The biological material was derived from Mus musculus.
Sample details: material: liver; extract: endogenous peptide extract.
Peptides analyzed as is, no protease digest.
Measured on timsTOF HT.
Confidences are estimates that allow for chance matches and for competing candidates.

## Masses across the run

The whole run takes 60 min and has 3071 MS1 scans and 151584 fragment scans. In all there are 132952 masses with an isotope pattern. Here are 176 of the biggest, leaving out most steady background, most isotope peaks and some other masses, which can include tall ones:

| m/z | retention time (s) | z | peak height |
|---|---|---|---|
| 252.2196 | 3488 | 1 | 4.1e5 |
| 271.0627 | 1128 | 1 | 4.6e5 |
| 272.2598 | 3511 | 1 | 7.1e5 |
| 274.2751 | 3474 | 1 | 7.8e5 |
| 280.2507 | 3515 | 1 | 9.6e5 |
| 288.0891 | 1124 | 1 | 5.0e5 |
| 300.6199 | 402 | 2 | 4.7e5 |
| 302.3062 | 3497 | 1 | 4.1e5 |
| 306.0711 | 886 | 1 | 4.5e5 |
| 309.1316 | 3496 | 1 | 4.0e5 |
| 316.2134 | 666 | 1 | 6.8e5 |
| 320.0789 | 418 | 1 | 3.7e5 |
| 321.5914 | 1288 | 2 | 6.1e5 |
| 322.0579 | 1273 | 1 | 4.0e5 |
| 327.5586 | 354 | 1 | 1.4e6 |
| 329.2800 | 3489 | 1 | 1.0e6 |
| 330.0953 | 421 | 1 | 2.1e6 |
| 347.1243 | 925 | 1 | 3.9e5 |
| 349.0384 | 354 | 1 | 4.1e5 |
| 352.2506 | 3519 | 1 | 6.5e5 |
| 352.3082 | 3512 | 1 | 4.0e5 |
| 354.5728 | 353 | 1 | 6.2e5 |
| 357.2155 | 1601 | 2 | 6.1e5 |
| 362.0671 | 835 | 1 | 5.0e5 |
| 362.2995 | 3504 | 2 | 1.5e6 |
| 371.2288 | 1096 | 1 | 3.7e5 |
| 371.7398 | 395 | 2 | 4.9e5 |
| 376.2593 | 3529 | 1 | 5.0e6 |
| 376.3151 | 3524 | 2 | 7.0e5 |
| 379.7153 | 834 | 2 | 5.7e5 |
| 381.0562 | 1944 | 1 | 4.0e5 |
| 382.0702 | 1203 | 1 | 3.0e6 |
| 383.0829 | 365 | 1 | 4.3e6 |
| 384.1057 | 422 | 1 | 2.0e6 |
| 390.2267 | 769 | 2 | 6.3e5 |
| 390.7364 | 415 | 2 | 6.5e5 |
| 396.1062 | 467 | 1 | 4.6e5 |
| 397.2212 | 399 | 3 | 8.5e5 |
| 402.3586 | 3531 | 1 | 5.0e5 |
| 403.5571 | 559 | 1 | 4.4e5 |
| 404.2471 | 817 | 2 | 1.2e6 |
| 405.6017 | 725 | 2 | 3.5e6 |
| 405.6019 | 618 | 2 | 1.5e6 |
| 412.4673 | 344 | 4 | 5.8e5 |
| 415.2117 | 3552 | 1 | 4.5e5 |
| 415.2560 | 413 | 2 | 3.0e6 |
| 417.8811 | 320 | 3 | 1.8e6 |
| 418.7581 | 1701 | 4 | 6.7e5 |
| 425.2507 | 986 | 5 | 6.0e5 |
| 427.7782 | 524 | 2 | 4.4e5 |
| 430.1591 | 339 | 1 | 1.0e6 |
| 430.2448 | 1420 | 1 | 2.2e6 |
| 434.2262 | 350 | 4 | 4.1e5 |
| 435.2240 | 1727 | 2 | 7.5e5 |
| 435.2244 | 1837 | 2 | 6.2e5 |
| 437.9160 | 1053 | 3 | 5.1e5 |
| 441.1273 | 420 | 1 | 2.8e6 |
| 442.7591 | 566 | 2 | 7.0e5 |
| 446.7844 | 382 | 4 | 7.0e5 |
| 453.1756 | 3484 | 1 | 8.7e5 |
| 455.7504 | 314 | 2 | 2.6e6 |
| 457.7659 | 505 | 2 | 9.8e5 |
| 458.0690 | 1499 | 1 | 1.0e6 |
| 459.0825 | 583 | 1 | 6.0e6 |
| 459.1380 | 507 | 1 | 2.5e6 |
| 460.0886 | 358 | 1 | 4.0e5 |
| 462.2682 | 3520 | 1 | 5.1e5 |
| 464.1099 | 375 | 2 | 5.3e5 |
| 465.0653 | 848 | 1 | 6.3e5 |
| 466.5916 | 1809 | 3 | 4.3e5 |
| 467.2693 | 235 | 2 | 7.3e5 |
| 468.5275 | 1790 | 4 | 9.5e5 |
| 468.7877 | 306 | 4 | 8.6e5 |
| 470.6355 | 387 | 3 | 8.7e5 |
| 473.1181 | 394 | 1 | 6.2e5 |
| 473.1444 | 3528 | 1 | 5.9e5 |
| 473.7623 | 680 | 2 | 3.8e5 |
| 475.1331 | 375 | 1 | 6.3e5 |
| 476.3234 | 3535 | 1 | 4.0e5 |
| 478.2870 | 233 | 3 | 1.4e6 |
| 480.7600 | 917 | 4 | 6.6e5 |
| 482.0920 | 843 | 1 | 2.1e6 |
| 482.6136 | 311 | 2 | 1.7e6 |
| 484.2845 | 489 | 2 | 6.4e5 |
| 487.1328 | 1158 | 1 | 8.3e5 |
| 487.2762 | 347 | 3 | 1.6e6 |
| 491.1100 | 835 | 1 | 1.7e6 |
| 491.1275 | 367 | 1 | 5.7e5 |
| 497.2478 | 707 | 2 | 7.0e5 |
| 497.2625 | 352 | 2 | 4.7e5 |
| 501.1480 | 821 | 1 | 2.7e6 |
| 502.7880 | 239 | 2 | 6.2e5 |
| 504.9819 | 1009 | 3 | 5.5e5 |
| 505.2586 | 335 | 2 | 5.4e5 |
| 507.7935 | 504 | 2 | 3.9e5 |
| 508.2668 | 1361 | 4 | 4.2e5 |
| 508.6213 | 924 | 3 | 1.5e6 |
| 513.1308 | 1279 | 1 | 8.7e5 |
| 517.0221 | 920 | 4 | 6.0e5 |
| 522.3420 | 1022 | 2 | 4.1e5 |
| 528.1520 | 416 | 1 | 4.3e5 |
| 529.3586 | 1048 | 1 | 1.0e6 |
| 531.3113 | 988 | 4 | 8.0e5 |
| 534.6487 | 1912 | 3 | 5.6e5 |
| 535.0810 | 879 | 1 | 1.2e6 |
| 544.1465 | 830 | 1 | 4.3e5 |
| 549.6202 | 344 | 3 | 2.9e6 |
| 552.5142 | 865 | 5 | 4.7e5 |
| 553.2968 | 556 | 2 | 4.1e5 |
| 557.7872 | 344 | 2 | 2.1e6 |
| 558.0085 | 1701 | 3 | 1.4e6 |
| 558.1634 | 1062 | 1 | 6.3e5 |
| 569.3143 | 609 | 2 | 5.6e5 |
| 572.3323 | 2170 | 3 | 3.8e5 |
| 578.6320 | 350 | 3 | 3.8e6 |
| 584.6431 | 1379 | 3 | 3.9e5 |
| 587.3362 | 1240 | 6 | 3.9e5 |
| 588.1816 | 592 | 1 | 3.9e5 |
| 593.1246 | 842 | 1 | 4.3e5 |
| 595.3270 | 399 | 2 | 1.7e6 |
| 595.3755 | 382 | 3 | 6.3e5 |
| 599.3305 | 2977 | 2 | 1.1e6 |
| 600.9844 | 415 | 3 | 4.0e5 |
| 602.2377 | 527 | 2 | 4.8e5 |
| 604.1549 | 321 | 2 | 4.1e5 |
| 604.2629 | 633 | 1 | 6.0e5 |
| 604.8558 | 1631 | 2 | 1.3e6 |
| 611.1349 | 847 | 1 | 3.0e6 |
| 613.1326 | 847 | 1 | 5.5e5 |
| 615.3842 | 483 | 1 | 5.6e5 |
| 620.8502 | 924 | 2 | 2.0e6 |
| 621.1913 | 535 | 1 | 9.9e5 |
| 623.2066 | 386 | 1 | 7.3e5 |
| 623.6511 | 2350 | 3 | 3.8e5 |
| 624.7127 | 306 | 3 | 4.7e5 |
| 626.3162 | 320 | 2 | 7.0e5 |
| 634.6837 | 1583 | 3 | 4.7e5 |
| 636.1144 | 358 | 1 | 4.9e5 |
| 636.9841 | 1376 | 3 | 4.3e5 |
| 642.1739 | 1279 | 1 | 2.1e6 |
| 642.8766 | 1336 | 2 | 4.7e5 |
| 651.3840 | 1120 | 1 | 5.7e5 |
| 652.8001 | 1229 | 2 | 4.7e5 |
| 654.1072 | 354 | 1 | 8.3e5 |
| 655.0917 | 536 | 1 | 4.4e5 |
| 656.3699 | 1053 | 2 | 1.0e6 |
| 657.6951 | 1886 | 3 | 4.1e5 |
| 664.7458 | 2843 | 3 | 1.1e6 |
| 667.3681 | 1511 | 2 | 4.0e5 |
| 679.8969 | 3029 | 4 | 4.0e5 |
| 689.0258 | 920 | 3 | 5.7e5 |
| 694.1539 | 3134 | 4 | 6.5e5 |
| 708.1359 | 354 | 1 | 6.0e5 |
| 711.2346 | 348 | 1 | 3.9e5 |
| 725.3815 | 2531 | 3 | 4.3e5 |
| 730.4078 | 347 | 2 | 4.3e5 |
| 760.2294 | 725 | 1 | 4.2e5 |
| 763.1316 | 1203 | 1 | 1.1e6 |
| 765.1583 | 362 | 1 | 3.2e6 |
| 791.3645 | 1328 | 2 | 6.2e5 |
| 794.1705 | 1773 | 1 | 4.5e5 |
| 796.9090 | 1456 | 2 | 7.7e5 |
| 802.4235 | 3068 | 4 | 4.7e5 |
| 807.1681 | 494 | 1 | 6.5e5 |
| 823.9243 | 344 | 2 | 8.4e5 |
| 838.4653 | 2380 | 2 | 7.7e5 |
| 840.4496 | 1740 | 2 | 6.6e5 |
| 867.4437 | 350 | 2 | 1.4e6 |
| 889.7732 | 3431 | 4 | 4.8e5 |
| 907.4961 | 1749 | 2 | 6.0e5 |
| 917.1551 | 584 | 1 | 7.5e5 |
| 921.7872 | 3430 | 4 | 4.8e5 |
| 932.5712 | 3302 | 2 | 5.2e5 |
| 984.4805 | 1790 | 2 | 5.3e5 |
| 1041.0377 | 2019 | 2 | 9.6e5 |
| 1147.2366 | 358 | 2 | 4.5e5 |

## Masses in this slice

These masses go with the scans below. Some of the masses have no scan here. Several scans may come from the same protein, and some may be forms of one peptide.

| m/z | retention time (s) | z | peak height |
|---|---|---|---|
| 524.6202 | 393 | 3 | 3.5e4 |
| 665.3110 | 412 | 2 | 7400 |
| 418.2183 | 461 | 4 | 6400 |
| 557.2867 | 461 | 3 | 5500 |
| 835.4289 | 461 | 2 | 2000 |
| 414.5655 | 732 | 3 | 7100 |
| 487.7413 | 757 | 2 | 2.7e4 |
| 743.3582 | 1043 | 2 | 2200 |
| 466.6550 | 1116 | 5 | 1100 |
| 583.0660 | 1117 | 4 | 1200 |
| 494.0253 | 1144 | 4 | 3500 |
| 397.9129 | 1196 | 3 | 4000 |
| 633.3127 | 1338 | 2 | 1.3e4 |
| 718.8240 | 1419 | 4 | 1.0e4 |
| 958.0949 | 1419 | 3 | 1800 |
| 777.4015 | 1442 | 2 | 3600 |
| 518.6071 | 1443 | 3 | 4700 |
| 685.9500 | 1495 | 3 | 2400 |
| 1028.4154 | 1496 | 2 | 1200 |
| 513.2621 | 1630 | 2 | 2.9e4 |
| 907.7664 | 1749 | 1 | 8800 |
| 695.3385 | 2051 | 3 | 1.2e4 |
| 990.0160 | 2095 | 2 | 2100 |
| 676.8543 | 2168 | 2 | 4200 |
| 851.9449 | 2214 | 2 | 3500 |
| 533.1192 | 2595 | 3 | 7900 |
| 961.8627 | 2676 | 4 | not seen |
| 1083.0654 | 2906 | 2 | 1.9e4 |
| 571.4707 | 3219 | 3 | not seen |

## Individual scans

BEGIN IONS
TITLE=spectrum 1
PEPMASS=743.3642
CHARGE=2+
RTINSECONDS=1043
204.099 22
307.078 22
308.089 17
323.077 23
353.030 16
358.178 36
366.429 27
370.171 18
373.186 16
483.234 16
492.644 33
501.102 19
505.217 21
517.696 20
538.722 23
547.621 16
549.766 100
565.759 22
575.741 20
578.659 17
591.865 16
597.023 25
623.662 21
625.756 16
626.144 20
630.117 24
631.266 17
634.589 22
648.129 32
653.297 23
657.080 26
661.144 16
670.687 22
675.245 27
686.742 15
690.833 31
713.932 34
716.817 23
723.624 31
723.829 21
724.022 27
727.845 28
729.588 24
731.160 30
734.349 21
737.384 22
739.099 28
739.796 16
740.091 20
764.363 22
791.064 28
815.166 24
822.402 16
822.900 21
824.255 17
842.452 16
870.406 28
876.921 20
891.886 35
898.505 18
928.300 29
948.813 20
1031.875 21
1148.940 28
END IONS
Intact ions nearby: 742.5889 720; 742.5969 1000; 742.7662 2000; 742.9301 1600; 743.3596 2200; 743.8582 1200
Peaks accounted for:
204.10  y2
358.18  y4
370.17  b3-H2O
549.77  y11(2+)
734.35  p-H2O(2+)
First choice: (-17.03)-QLYPSGQRSQPGQG
Estimated confidence: weak

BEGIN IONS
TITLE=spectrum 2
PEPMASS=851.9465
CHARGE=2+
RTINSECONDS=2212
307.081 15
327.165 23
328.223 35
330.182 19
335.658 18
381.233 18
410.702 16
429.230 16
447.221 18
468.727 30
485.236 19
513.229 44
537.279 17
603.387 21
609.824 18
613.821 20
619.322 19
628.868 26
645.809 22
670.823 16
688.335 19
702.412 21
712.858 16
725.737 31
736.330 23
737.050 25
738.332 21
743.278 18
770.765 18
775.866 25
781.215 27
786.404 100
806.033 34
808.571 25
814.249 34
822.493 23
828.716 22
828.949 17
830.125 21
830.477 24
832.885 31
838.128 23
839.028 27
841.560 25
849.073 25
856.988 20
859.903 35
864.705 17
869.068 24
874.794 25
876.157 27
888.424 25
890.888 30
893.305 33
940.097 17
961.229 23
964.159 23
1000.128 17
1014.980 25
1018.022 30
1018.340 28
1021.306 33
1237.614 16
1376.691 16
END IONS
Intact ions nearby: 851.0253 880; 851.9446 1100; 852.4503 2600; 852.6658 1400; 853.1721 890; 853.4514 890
Peaks accounted for:
327.17  b3
328.22  y3
468.73  b9-NH3(2+)
485.24  a5
513.23  b5
688.34  b12(2+)
First choice: (-17.03)-QSKDAPQSKFFQPVL
Estimated confidence: strong

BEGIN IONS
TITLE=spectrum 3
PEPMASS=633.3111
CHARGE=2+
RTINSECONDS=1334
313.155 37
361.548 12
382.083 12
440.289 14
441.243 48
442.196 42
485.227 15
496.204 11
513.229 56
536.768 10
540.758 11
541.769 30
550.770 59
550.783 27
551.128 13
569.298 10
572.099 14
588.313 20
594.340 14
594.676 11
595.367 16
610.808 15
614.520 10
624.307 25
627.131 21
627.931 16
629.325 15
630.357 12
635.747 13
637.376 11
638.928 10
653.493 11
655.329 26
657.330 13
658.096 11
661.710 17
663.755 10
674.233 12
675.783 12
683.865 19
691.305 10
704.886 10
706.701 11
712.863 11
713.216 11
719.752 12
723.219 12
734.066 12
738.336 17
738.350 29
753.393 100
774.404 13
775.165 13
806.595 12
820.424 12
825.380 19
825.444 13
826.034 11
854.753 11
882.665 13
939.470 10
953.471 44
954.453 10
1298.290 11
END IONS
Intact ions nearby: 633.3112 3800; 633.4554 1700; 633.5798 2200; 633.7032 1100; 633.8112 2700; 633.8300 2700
Peaks accounted for:
313.16  y2
441.24  y3
442.20  b4
496.20  b5-NH3
513.23  b5
541.77  b10-H2O(2+)
550.77  b10(2+)
588.31  internal-PQSKF
624.31  p-H2O(2+)
738.34  b7
753.39  y6
825.38  b8
939.47  y8
953.47  b9
First choice: (-17.03)-QSKDAPQSKFF
Estimated confidence: very strong

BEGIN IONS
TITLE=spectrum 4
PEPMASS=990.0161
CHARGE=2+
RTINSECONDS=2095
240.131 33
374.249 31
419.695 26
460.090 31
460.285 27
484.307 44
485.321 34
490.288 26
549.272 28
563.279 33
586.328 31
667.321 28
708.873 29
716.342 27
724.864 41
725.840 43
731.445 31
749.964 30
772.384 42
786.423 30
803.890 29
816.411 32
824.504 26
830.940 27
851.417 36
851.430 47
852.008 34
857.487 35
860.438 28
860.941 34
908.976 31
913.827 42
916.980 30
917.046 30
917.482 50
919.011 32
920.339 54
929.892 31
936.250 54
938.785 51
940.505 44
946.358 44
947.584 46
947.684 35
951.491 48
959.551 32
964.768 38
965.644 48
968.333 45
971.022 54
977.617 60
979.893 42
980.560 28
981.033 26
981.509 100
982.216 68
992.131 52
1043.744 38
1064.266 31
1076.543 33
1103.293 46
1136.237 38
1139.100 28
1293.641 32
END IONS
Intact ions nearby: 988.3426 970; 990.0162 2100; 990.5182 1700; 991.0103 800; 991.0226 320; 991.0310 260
Peaks accounted for:
460.29  y4
563.28  b5
586.33  y11(2+)
708.87  y14(2+)
716.34  b14-NH3(2+)
724.86  b14(2+)
803.89  b16(2+)
851.43  b17-H2O(2+)
860.44  b17(2+)
860.94  b17(2+) isotope
916.98  b18(2+)
917.48  y18-NH3(2+)
981.51  p-NH3(2+)
First choice: QTYGLTGSQDRAAVASLLQ
Estimated confidence: strong

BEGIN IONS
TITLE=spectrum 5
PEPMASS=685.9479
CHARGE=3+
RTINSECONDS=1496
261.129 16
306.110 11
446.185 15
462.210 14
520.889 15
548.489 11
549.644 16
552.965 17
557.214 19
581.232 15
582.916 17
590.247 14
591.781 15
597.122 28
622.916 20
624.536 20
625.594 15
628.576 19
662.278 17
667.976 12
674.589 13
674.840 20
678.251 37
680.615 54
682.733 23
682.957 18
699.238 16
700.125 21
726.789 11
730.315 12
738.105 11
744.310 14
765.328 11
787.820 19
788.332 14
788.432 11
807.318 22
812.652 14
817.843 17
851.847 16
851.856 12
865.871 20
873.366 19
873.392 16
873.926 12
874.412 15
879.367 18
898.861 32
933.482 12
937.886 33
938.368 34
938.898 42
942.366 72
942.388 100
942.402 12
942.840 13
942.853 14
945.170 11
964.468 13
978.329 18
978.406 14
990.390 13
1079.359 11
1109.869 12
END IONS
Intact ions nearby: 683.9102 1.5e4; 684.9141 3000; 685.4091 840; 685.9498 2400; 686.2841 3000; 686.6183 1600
Peaks accounted for:
765.33  b13(2+)
873.37  b15(2+)
898.86  y14(2+)
937.89  b16(2+)
942.39  y15(2+)
First choice: TASYFDDHPNHPFTDEY
Estimated confidence: strong

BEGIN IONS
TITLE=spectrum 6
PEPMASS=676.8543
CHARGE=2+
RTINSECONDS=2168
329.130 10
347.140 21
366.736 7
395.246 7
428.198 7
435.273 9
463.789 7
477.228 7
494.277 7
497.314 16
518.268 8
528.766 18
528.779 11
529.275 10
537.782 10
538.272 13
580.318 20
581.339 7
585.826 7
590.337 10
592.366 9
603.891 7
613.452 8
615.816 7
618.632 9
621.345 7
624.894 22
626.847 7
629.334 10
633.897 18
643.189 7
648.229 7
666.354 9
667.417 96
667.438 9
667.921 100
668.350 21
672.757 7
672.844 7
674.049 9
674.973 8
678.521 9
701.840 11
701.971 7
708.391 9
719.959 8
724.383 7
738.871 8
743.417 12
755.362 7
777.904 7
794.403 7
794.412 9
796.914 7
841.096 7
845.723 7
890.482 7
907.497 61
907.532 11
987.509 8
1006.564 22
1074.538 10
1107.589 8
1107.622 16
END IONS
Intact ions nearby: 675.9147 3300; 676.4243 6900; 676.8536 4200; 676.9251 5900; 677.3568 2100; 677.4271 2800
Peaks accounted for:
329.13  b3-H2O
347.14  b3
428.20  b4-H2O
528.77  b10-H2O(2+)
668.35  p-NH3(2+)
794.41  y7
890.48  y8-NH3
907.50  y8
987.51  b9
1006.56  y9
1074.54  b10
1107.62  y10
First choice: MNTVLSRANSLF
Estimated confidence: very strong

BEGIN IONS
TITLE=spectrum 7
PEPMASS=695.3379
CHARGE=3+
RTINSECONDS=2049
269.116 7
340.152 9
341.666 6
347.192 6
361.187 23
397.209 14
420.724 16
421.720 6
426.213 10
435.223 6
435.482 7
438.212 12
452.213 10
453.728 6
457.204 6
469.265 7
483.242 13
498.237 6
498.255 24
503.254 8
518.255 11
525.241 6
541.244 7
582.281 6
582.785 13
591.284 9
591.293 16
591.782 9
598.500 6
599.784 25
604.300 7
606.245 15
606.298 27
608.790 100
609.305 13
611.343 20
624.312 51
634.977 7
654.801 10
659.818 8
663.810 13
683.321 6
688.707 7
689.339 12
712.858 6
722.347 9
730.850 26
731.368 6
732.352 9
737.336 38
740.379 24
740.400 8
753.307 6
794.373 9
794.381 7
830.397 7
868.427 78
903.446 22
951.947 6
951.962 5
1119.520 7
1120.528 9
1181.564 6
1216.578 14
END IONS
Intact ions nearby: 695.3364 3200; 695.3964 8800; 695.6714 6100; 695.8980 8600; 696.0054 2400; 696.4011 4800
Peaks accounted for:
269.12  y2
361.19  b8(2+)
397.21  y3
438.21  b5
483.24  b10(2+)
498.26  y4
525.24  b6
582.28  b12-H2O(2+)
591.28  b12(2+)
591.78  b12(2+) isotope
599.78  y10-H2O(2+)
606.25  internal-PDTYE
606.30  b7-H2O
608.79  y10(2+)
611.34  y5
624.31  b7
663.81  b13-H2O(2+)
689.34  p-H2O(3+)
722.35  y12-NH3(2+)
730.85  y12(2+)
737.34  b14(2+)
740.38  y6
868.43  b9
903.45  y7
951.96  b18(2+)
1119.52  y9
1120.53  y9 isotope
1181.56  b12
1216.58  y10
First choice: GSGHVSVPFPDTYEITKSY
Estimated confidence: very strong

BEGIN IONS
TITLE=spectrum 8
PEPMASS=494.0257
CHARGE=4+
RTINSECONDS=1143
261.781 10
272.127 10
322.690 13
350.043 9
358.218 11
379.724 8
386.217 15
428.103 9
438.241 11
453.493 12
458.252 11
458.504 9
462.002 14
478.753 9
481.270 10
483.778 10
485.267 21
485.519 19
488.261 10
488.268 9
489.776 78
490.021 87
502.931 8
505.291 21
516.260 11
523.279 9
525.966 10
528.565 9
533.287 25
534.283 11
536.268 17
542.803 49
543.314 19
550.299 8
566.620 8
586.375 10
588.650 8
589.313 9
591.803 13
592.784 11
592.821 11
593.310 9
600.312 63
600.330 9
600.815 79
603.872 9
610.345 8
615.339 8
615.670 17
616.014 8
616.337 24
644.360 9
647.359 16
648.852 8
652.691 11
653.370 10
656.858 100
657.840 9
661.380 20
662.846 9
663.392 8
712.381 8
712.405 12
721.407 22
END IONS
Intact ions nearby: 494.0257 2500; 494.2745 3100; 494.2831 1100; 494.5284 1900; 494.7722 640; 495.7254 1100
Peaks accounted for:
358.22  a3
386.22  b3
438.24  y10(3+)
489.78  p-NH3(4+)
505.29  a4
516.26  b4-NH3
533.29  b4
534.28  y8-NH3(2+)
542.80  y8(2+)
591.80  y9-NH3(2+)
600.31  y9(2+)
600.82  y9(2+) isotope
644.36  b5-NH3
656.86  y10(2+)
661.38  b5
First choice: QRTFKLDYSRDRFLK
Estimated confidence: strong

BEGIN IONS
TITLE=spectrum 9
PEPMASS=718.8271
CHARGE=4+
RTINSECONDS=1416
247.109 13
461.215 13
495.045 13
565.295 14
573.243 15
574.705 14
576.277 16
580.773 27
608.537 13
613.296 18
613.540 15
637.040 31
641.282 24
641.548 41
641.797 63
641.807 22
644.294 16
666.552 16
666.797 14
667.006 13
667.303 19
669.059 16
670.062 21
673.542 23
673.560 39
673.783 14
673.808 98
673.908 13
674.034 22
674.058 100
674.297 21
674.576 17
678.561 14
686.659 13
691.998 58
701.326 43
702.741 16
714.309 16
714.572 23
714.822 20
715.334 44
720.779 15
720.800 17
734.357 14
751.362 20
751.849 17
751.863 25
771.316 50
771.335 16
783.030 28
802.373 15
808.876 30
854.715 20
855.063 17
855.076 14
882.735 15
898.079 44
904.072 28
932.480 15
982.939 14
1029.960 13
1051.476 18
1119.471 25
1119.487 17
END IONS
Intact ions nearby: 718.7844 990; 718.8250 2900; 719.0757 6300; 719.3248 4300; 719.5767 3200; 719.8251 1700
Peaks accounted for:
701.33  b17(3+)
714.31  p-H2O(4+)
714.57  p-NH3(4+)
714.82  p-NH3(4+) isotope
751.36  b12(2+)
751.86  b12(2+) isotope
771.32  y6
808.88  b13(2+)
854.72  b21(3+)
982.94  b16(2+)
1051.48  b17(2+)
1119.47  y9
First choice: RNLRYNTASYFDDHPNHPFTDEY
Estimated confidence: strong

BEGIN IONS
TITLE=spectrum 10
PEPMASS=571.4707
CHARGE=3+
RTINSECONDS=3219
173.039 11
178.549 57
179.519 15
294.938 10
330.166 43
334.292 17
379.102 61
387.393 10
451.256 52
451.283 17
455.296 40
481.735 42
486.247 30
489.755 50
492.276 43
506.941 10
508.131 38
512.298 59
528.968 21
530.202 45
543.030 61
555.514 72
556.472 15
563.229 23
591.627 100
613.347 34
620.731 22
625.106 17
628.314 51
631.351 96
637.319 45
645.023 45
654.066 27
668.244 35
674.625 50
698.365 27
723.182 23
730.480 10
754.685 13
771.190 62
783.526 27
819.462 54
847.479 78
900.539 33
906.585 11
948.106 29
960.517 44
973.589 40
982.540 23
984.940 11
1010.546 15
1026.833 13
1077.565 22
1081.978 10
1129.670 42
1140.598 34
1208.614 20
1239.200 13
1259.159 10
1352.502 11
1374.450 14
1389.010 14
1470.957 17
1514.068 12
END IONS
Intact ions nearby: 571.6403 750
Peaks accounted for: none
First choice: unknown

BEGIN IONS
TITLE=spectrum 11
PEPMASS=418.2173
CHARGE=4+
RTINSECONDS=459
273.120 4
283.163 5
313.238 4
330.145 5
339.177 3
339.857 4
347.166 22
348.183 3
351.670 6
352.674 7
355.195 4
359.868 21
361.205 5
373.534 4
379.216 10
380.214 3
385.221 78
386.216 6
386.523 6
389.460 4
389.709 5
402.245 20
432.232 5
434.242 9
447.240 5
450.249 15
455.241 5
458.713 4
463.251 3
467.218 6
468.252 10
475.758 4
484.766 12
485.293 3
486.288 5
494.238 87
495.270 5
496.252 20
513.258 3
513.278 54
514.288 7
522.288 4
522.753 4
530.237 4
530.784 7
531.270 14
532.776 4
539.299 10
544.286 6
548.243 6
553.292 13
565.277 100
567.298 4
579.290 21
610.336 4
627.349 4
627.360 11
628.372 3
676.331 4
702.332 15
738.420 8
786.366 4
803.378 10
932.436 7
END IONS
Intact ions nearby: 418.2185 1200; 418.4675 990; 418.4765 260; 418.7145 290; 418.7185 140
Peaks accounted for:
273.12  y2-NH3
330.15  y3-NH3
347.17  y3
351.67  y6(2+)
361.21  b6-NH3(2+)
385.22  b3
386.52  y10(3+)
434.24  b7(2+)
475.76  b8-H2O(2+)
484.77  b8(2+)
494.24  y4
495.27  b4-H2O
496.25  b4-NH3
513.28  b4
544.29  b9-H2O(2+)
548.24  y5-NH3
553.29  b9(2+)
565.28  y5
579.29  y10(2+)
610.34  b5
702.33  y6
738.42  b6
786.37  y7-NH3
803.38  y7
932.44  y8
First choice: RIDQPKETHAFGRD
Estimated confidence: very strong

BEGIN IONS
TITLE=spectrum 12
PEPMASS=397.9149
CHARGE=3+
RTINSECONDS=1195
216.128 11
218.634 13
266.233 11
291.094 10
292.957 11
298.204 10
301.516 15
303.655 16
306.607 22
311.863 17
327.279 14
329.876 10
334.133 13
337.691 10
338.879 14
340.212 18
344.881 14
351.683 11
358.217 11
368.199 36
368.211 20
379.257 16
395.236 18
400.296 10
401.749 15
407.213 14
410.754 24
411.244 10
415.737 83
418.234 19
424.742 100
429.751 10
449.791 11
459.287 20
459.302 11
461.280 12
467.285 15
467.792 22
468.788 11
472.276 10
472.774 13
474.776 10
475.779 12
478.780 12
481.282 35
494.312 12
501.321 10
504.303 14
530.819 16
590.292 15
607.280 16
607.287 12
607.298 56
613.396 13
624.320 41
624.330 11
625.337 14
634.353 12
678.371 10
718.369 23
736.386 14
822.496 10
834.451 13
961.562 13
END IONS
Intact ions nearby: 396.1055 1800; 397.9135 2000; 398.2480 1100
Peaks accounted for:
368.20  b6(2+)
415.74  b7-H2O(2+)
424.74  b7(2+)
461.28  y8-NH3(2+)
472.28  b8-H2O(2+)
472.77  b8-NH3(2+)
481.28  b8(2+)
530.82  b9(2+)
607.30  b5
718.37  b6-NH3
961.56  b8
First choice: RPSHEKLLVL
Estimated confidence: strong

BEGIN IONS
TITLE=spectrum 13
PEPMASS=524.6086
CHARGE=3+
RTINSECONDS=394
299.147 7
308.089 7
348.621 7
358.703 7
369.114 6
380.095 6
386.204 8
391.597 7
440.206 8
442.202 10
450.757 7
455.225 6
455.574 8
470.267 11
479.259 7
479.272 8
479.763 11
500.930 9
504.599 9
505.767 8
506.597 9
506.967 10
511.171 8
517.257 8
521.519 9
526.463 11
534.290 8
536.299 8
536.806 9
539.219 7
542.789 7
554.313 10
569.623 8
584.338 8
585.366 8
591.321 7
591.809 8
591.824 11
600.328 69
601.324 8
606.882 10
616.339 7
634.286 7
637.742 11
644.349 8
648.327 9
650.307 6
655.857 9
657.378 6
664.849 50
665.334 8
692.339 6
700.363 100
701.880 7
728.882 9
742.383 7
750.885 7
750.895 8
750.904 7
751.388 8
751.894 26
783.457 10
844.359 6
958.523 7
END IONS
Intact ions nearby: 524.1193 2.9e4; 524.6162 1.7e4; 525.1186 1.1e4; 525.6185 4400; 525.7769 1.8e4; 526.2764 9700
Peaks accounted for:
470.27  y9-H2O(2+)
479.26  y9(2+)
500.93  y14(3+)
554.31  y5
591.32  y11-H2O(2+)
591.81  y11-NH3(2+)
600.33  y11(2+)
664.85  y12(2+)
700.36  y13(2+)
742.38  y14-NH3(2+)
750.89  y14(2+)
751.39  y14(2+) isotope
783.46  y7
First choice: ATAEEISSKTGNKVH
Estimated confidence: very strong

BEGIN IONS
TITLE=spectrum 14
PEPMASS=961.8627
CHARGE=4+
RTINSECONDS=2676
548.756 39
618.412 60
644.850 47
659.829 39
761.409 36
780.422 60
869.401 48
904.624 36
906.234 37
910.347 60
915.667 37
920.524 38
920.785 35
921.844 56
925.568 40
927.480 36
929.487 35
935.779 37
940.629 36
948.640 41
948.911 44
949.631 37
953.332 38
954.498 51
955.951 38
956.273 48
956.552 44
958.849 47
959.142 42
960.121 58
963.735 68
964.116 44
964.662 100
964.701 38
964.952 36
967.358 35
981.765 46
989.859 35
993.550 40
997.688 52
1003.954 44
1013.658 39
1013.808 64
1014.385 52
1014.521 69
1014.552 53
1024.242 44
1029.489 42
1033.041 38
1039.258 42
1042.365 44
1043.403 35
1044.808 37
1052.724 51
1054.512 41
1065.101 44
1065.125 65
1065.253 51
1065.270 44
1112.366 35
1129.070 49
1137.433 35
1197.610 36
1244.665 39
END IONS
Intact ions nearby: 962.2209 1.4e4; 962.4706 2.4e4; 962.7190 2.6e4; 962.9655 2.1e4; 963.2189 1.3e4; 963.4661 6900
Peaks accounted for: none
First choice: unknown

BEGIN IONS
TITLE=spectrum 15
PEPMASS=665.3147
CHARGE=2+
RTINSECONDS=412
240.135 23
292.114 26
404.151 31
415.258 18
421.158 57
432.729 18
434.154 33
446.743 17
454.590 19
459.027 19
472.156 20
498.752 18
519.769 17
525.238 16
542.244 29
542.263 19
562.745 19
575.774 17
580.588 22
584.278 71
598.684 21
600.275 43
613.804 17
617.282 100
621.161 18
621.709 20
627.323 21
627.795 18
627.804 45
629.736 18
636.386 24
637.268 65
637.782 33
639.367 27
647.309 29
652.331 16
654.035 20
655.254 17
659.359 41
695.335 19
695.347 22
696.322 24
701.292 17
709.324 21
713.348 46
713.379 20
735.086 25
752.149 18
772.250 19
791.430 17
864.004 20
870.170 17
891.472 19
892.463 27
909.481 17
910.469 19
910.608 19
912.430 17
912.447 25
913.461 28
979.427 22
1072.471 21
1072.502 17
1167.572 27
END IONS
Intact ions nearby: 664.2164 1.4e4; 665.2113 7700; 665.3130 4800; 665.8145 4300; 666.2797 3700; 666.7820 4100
Peaks accounted for:
240.14  b2-H2O
292.11  y3
421.16  y4
519.77  b9(2+)
542.24  internal-PVEES
575.77  b10-NH3(2+)
584.28  b10(2+)
617.28  y6
627.80  b11(2+)
652.33  internal-PTEQPV
695.34  b6-H2O
696.32  b6-NH3
713.35  b6
891.47  b8-H2O
909.48  b8
1072.47  y10
1167.57  b10
First choice: EKPTEQPVEESG
Estimated confidence: very strong

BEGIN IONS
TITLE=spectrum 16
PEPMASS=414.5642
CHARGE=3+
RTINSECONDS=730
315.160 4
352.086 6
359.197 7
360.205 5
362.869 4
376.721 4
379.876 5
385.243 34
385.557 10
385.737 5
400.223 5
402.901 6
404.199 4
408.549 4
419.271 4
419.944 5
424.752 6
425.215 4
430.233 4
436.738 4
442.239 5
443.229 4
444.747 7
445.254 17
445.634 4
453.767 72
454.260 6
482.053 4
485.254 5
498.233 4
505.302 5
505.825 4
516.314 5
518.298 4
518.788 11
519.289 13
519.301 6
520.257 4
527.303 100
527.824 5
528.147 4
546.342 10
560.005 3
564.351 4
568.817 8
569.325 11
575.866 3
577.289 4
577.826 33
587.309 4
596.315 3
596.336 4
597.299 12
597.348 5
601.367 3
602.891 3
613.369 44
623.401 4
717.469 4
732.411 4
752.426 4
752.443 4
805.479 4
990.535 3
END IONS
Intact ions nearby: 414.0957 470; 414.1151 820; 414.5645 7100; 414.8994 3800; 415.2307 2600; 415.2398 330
Peaks accounted for:
315.16  b5(2+)
376.72  y6-NH3(2+)
385.24  y6(2+)
385.56  y9(3+)
445.25  y7-NH3(2+)
453.77  y7(2+)
516.31  y4
518.30  y8-H2O(2+)
518.79  y8-NH3(2+)
519.29  y8-NH3(2+) isotope
527.30  y8(2+)
568.82  y9-H2O(2+)
577.83  y9(2+)
596.34  y5-NH3
613.37  y5
752.44  y6-NH3
First choice: STFHRPELVR
Estimated confidence: very strong

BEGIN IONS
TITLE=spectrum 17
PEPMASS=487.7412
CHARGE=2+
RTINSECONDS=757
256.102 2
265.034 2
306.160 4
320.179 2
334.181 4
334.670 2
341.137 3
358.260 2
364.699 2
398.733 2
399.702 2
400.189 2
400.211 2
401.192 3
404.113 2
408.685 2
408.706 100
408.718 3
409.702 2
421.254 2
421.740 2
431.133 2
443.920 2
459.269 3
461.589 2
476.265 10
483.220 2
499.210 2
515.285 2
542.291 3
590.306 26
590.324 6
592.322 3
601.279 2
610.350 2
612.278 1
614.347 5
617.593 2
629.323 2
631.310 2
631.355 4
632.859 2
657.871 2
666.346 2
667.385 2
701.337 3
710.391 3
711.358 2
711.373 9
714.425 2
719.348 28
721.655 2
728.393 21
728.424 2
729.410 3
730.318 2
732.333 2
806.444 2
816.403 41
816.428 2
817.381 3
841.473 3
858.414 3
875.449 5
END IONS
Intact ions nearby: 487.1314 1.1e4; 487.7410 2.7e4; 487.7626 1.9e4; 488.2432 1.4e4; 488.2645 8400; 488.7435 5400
Peaks accounted for:
306.16  y2
399.70  y7-H2O(2+)
400.19  y7-NH3(2+)
408.71  y7(2+)
476.27  y4
499.21  b5
590.31  y5
701.34  y6-H2O
719.35  y6
816.40  y7
First choice: SAPENAVRM
Estimated confidence: very strong

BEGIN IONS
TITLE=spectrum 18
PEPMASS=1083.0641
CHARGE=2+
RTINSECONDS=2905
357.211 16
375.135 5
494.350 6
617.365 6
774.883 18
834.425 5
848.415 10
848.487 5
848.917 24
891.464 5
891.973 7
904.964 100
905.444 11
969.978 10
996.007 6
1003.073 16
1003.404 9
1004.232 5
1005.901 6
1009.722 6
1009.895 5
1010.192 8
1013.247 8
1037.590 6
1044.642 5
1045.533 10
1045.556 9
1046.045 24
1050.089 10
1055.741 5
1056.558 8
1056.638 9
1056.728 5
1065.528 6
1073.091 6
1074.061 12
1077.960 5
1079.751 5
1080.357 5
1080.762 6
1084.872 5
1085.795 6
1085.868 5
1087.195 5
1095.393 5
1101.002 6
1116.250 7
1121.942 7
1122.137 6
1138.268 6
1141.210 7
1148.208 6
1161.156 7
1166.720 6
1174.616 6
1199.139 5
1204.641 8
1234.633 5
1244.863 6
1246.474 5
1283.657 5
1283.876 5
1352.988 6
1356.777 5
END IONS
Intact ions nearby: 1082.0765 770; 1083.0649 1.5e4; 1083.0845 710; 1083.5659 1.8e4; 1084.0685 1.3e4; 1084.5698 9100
Peaks accounted for:
357.21  y4
375.14  b3
617.37  y6
774.88  b14(2+)
848.42  b15(2+)
904.96  b16(2+)
1045.56  b19(2+)
1074.06  p-H2O(2+)
First choice: (+42.01)-MNSVSPRVVLNDGHFIPALG
Estimated confidence: strong

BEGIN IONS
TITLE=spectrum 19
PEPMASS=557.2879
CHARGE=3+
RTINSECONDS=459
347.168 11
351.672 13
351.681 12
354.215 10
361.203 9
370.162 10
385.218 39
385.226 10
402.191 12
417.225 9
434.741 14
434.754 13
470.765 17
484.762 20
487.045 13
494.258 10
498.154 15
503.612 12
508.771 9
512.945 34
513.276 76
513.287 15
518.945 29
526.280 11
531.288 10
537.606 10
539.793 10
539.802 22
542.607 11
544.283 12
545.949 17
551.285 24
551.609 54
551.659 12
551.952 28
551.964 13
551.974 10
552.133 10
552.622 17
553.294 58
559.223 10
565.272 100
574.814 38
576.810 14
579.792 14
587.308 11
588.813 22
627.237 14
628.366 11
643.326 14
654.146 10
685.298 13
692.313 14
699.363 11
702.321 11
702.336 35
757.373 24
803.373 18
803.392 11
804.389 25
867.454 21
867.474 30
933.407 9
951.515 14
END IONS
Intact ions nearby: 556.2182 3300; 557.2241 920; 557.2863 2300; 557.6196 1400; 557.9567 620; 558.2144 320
The same neutral mass as scan 11, at another charge and at about the same time. Shared peaks include that scan's b4, b8(2+), b9(2+), y3, y5, y6, y6(2+) and y7.
Peaks accounted for:
347.17  y3
351.67  y6(2+)
354.22  internal-QPK
361.20  b6-NH3(2+)
385.22  b3
402.19  y7(2+)
484.76  b8(2+)
513.28  b4
544.28  b9-H2O(2+)
551.29  p-H2O(3+)
551.61  p-NH3(3+)
553.29  b9(2+)
565.27  y5
588.81  b10(2+)
643.33  y11(2+)
685.30  y6-NH3
692.31  y12-NH3(2+)
702.34  y6
757.37  y13(2+)
803.37  y7
867.47  b7
First choice: RIDQPKETHAFGRD
Estimated confidence: very strong

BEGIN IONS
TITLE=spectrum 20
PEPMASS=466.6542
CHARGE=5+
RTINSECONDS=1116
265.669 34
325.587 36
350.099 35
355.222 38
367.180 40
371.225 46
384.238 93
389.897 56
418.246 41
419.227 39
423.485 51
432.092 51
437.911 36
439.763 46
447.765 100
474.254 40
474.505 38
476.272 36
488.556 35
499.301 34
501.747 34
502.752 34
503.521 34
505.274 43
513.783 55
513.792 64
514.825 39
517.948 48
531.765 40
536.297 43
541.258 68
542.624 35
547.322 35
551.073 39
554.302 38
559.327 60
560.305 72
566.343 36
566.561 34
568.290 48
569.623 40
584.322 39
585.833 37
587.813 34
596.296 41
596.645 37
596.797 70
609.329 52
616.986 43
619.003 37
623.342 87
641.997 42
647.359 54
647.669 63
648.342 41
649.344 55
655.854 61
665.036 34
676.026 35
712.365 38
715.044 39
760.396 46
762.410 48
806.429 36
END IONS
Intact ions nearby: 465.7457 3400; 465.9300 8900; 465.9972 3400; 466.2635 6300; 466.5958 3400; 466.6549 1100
Peaks accounted for:
371.23  y3-H2O
384.24  b3
447.77  b7(2+)
476.27  y4
596.30  y10(2+)
616.99  y15(3+)
623.34  y5
647.67  b16(3+)
649.34  y16(3+)
655.85  b11(2+)
760.40  y6
First choice: RLNPERKMIGDKMHFSLKE
Estimated confidence: very strong

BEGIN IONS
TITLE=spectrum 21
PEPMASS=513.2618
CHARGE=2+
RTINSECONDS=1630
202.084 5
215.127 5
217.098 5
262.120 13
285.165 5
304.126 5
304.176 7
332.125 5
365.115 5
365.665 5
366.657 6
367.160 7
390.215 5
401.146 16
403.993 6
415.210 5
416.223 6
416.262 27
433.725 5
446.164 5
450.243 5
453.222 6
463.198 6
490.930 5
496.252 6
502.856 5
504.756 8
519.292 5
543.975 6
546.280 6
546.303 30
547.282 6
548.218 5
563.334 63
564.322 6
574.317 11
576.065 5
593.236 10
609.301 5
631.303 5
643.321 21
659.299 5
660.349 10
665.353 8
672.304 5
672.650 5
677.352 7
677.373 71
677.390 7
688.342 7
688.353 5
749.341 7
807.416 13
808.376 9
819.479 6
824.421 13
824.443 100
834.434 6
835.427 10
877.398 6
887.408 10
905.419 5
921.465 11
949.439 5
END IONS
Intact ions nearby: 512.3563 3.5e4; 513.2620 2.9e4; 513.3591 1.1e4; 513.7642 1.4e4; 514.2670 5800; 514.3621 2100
Peaks accounted for:
202.08  b2
262.12  internal-NF
304.18  internal-FR
332.13  b3-NH3
416.26  y3
446.16  b4-NH3
463.20  b4
504.76  p-NH3(2+)
546.28  internal-NFRQ
546.30  y4-NH3
563.33  y4
593.24  b5-NH3
660.35  y5-NH3
677.37  y5
749.34  b6-NH3
807.42  y6-NH3
824.44  y6
877.40  b7-NH3
921.47  y7-NH3
First choice: SNFNFRQL
Estimated confidence: very strong

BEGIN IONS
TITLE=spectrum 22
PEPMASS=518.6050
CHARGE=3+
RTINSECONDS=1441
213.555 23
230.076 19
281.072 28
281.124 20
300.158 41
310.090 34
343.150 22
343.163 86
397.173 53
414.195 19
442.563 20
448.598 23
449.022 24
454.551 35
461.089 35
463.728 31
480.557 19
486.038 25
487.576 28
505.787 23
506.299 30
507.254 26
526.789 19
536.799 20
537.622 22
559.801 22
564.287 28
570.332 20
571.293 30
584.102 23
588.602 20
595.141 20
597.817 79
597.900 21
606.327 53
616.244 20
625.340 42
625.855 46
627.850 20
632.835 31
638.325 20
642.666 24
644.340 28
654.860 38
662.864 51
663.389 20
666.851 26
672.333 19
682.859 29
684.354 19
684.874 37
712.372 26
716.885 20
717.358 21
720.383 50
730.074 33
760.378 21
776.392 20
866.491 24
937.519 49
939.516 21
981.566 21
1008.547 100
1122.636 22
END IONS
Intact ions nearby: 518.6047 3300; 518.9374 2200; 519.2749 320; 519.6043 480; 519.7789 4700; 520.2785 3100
Peaks accounted for:
230.08  b2
300.16  internal-DIA
343.16  b3
397.17  b4-NH3
414.20  b4
597.82  y11-NH3(2+)
606.33  y11(2+)
662.86  y12(2+)
666.85  b12-H2O(2+)
720.38  y13(2+)
776.39  b7
First choice: NDIAAKYKELGFQG
Estimated confidence: strong

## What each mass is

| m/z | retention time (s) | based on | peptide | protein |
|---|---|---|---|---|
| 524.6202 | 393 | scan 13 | ATAEEISSKTGNKVH | Decr1 |
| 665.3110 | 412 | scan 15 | EKPTEQPVEESG | Acsf3 |
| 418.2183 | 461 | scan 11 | RIDQPKETHAFGRD | Ester hydrolase C11orf54 homolog (Q91V76) |
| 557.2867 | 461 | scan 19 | RIDQPKETHAFGRD | Ester hydrolase C11orf54 homolog (Q91V76) |
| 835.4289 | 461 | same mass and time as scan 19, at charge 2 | RIDQPKETHAFGRD | Ester hydrolase C11orf54 homolog (Q91V76) |
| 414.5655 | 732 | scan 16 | STFHRPELVR | Akr1c14 |
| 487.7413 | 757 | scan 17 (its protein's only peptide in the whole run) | SAPENAVRM | Grcc10 (rests on one peptide) |
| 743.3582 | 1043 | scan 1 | (-17.03)-QLYPSGQRSQPGQG (uncertain) | Acsf3, if the peptide is right |
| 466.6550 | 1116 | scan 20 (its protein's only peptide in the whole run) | RLNPERKMIGDKMHFSLKE | Gtf2f1 (rests on one peptide) |
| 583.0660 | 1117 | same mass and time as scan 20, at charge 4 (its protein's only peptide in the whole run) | RLNPERKMIGDKMHFSLKE | Gtf2f1 (rests on one peptide) |
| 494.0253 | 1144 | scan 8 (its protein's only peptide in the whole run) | QRTFKLDYSRDRFLK | Glb1 (rests on one peptide) |
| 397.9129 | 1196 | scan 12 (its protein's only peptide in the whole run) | RPSHEKLLVL | Iyd (rests on one peptide) |
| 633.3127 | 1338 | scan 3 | (-17.03)-QSKDAPQSKFF | Decr1 |
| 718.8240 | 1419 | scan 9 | RNLRYNTASYFDDHPNHPFTDEY | Akr1c14 |
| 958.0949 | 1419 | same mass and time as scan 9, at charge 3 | RNLRYNTASYFDDHPNHPFTDEY | Akr1c14 |
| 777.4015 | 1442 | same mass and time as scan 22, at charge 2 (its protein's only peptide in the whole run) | NDIAAKYKELGFQG | Mb (rests on one peptide) |
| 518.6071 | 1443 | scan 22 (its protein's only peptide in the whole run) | NDIAAKYKELGFQG | Mb (rests on one peptide) |
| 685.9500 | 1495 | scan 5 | TASYFDDHPNHPFTDEY | Akr1c14 |
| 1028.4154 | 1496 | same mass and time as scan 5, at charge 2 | TASYFDDHPNHPFTDEY | Akr1c14 |
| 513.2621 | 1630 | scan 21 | SNFNFRQL | Akr1c14 |
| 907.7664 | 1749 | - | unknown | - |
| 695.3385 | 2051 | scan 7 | GSGHVSVPFPDTYEITKSY | Spcs3 |
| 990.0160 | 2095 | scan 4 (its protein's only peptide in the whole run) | QTYGLTGSQDRAAVASLLQ | Uba1 (rests on one peptide) |
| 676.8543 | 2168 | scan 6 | MNTVLSRANSLF | Spcs3 |
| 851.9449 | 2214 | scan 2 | (-17.03)-QSKDAPQSKFFQPVL | Decr1 |
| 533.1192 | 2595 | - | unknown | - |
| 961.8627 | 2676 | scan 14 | unknown | - |
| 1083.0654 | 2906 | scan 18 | (+42.01)-MNSVSPRVVLNDGHFIPALG | Akr1c14 |
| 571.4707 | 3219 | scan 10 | unknown | - |

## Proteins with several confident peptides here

- Scans 2, 3 and 13: 3 peptides of 2,4-dienoyl-CoA reductase [(3E)-enoyl-CoA-producing], mitochondrial (Decr1, Q9CQ62). These scans cover residues 34-48 and 98-112 of its 335 residues.
- Scans 5, 9, 16, 18 and 21: 5 peptides of 3-alpha-hydroxysteroid dehydrogenase type 1 (Akr1c14, Q91WT7). These scans cover residues 1-20, 87-96, 166-173 and 301-323 of its 323 residues.
- Scans 6 and 7: 2 peptides of Signal peptidase complex subunit 3 (Spcs3, Q6ZWQ7). These scans cover residues 1-12 and 162-180 of its 180 residues.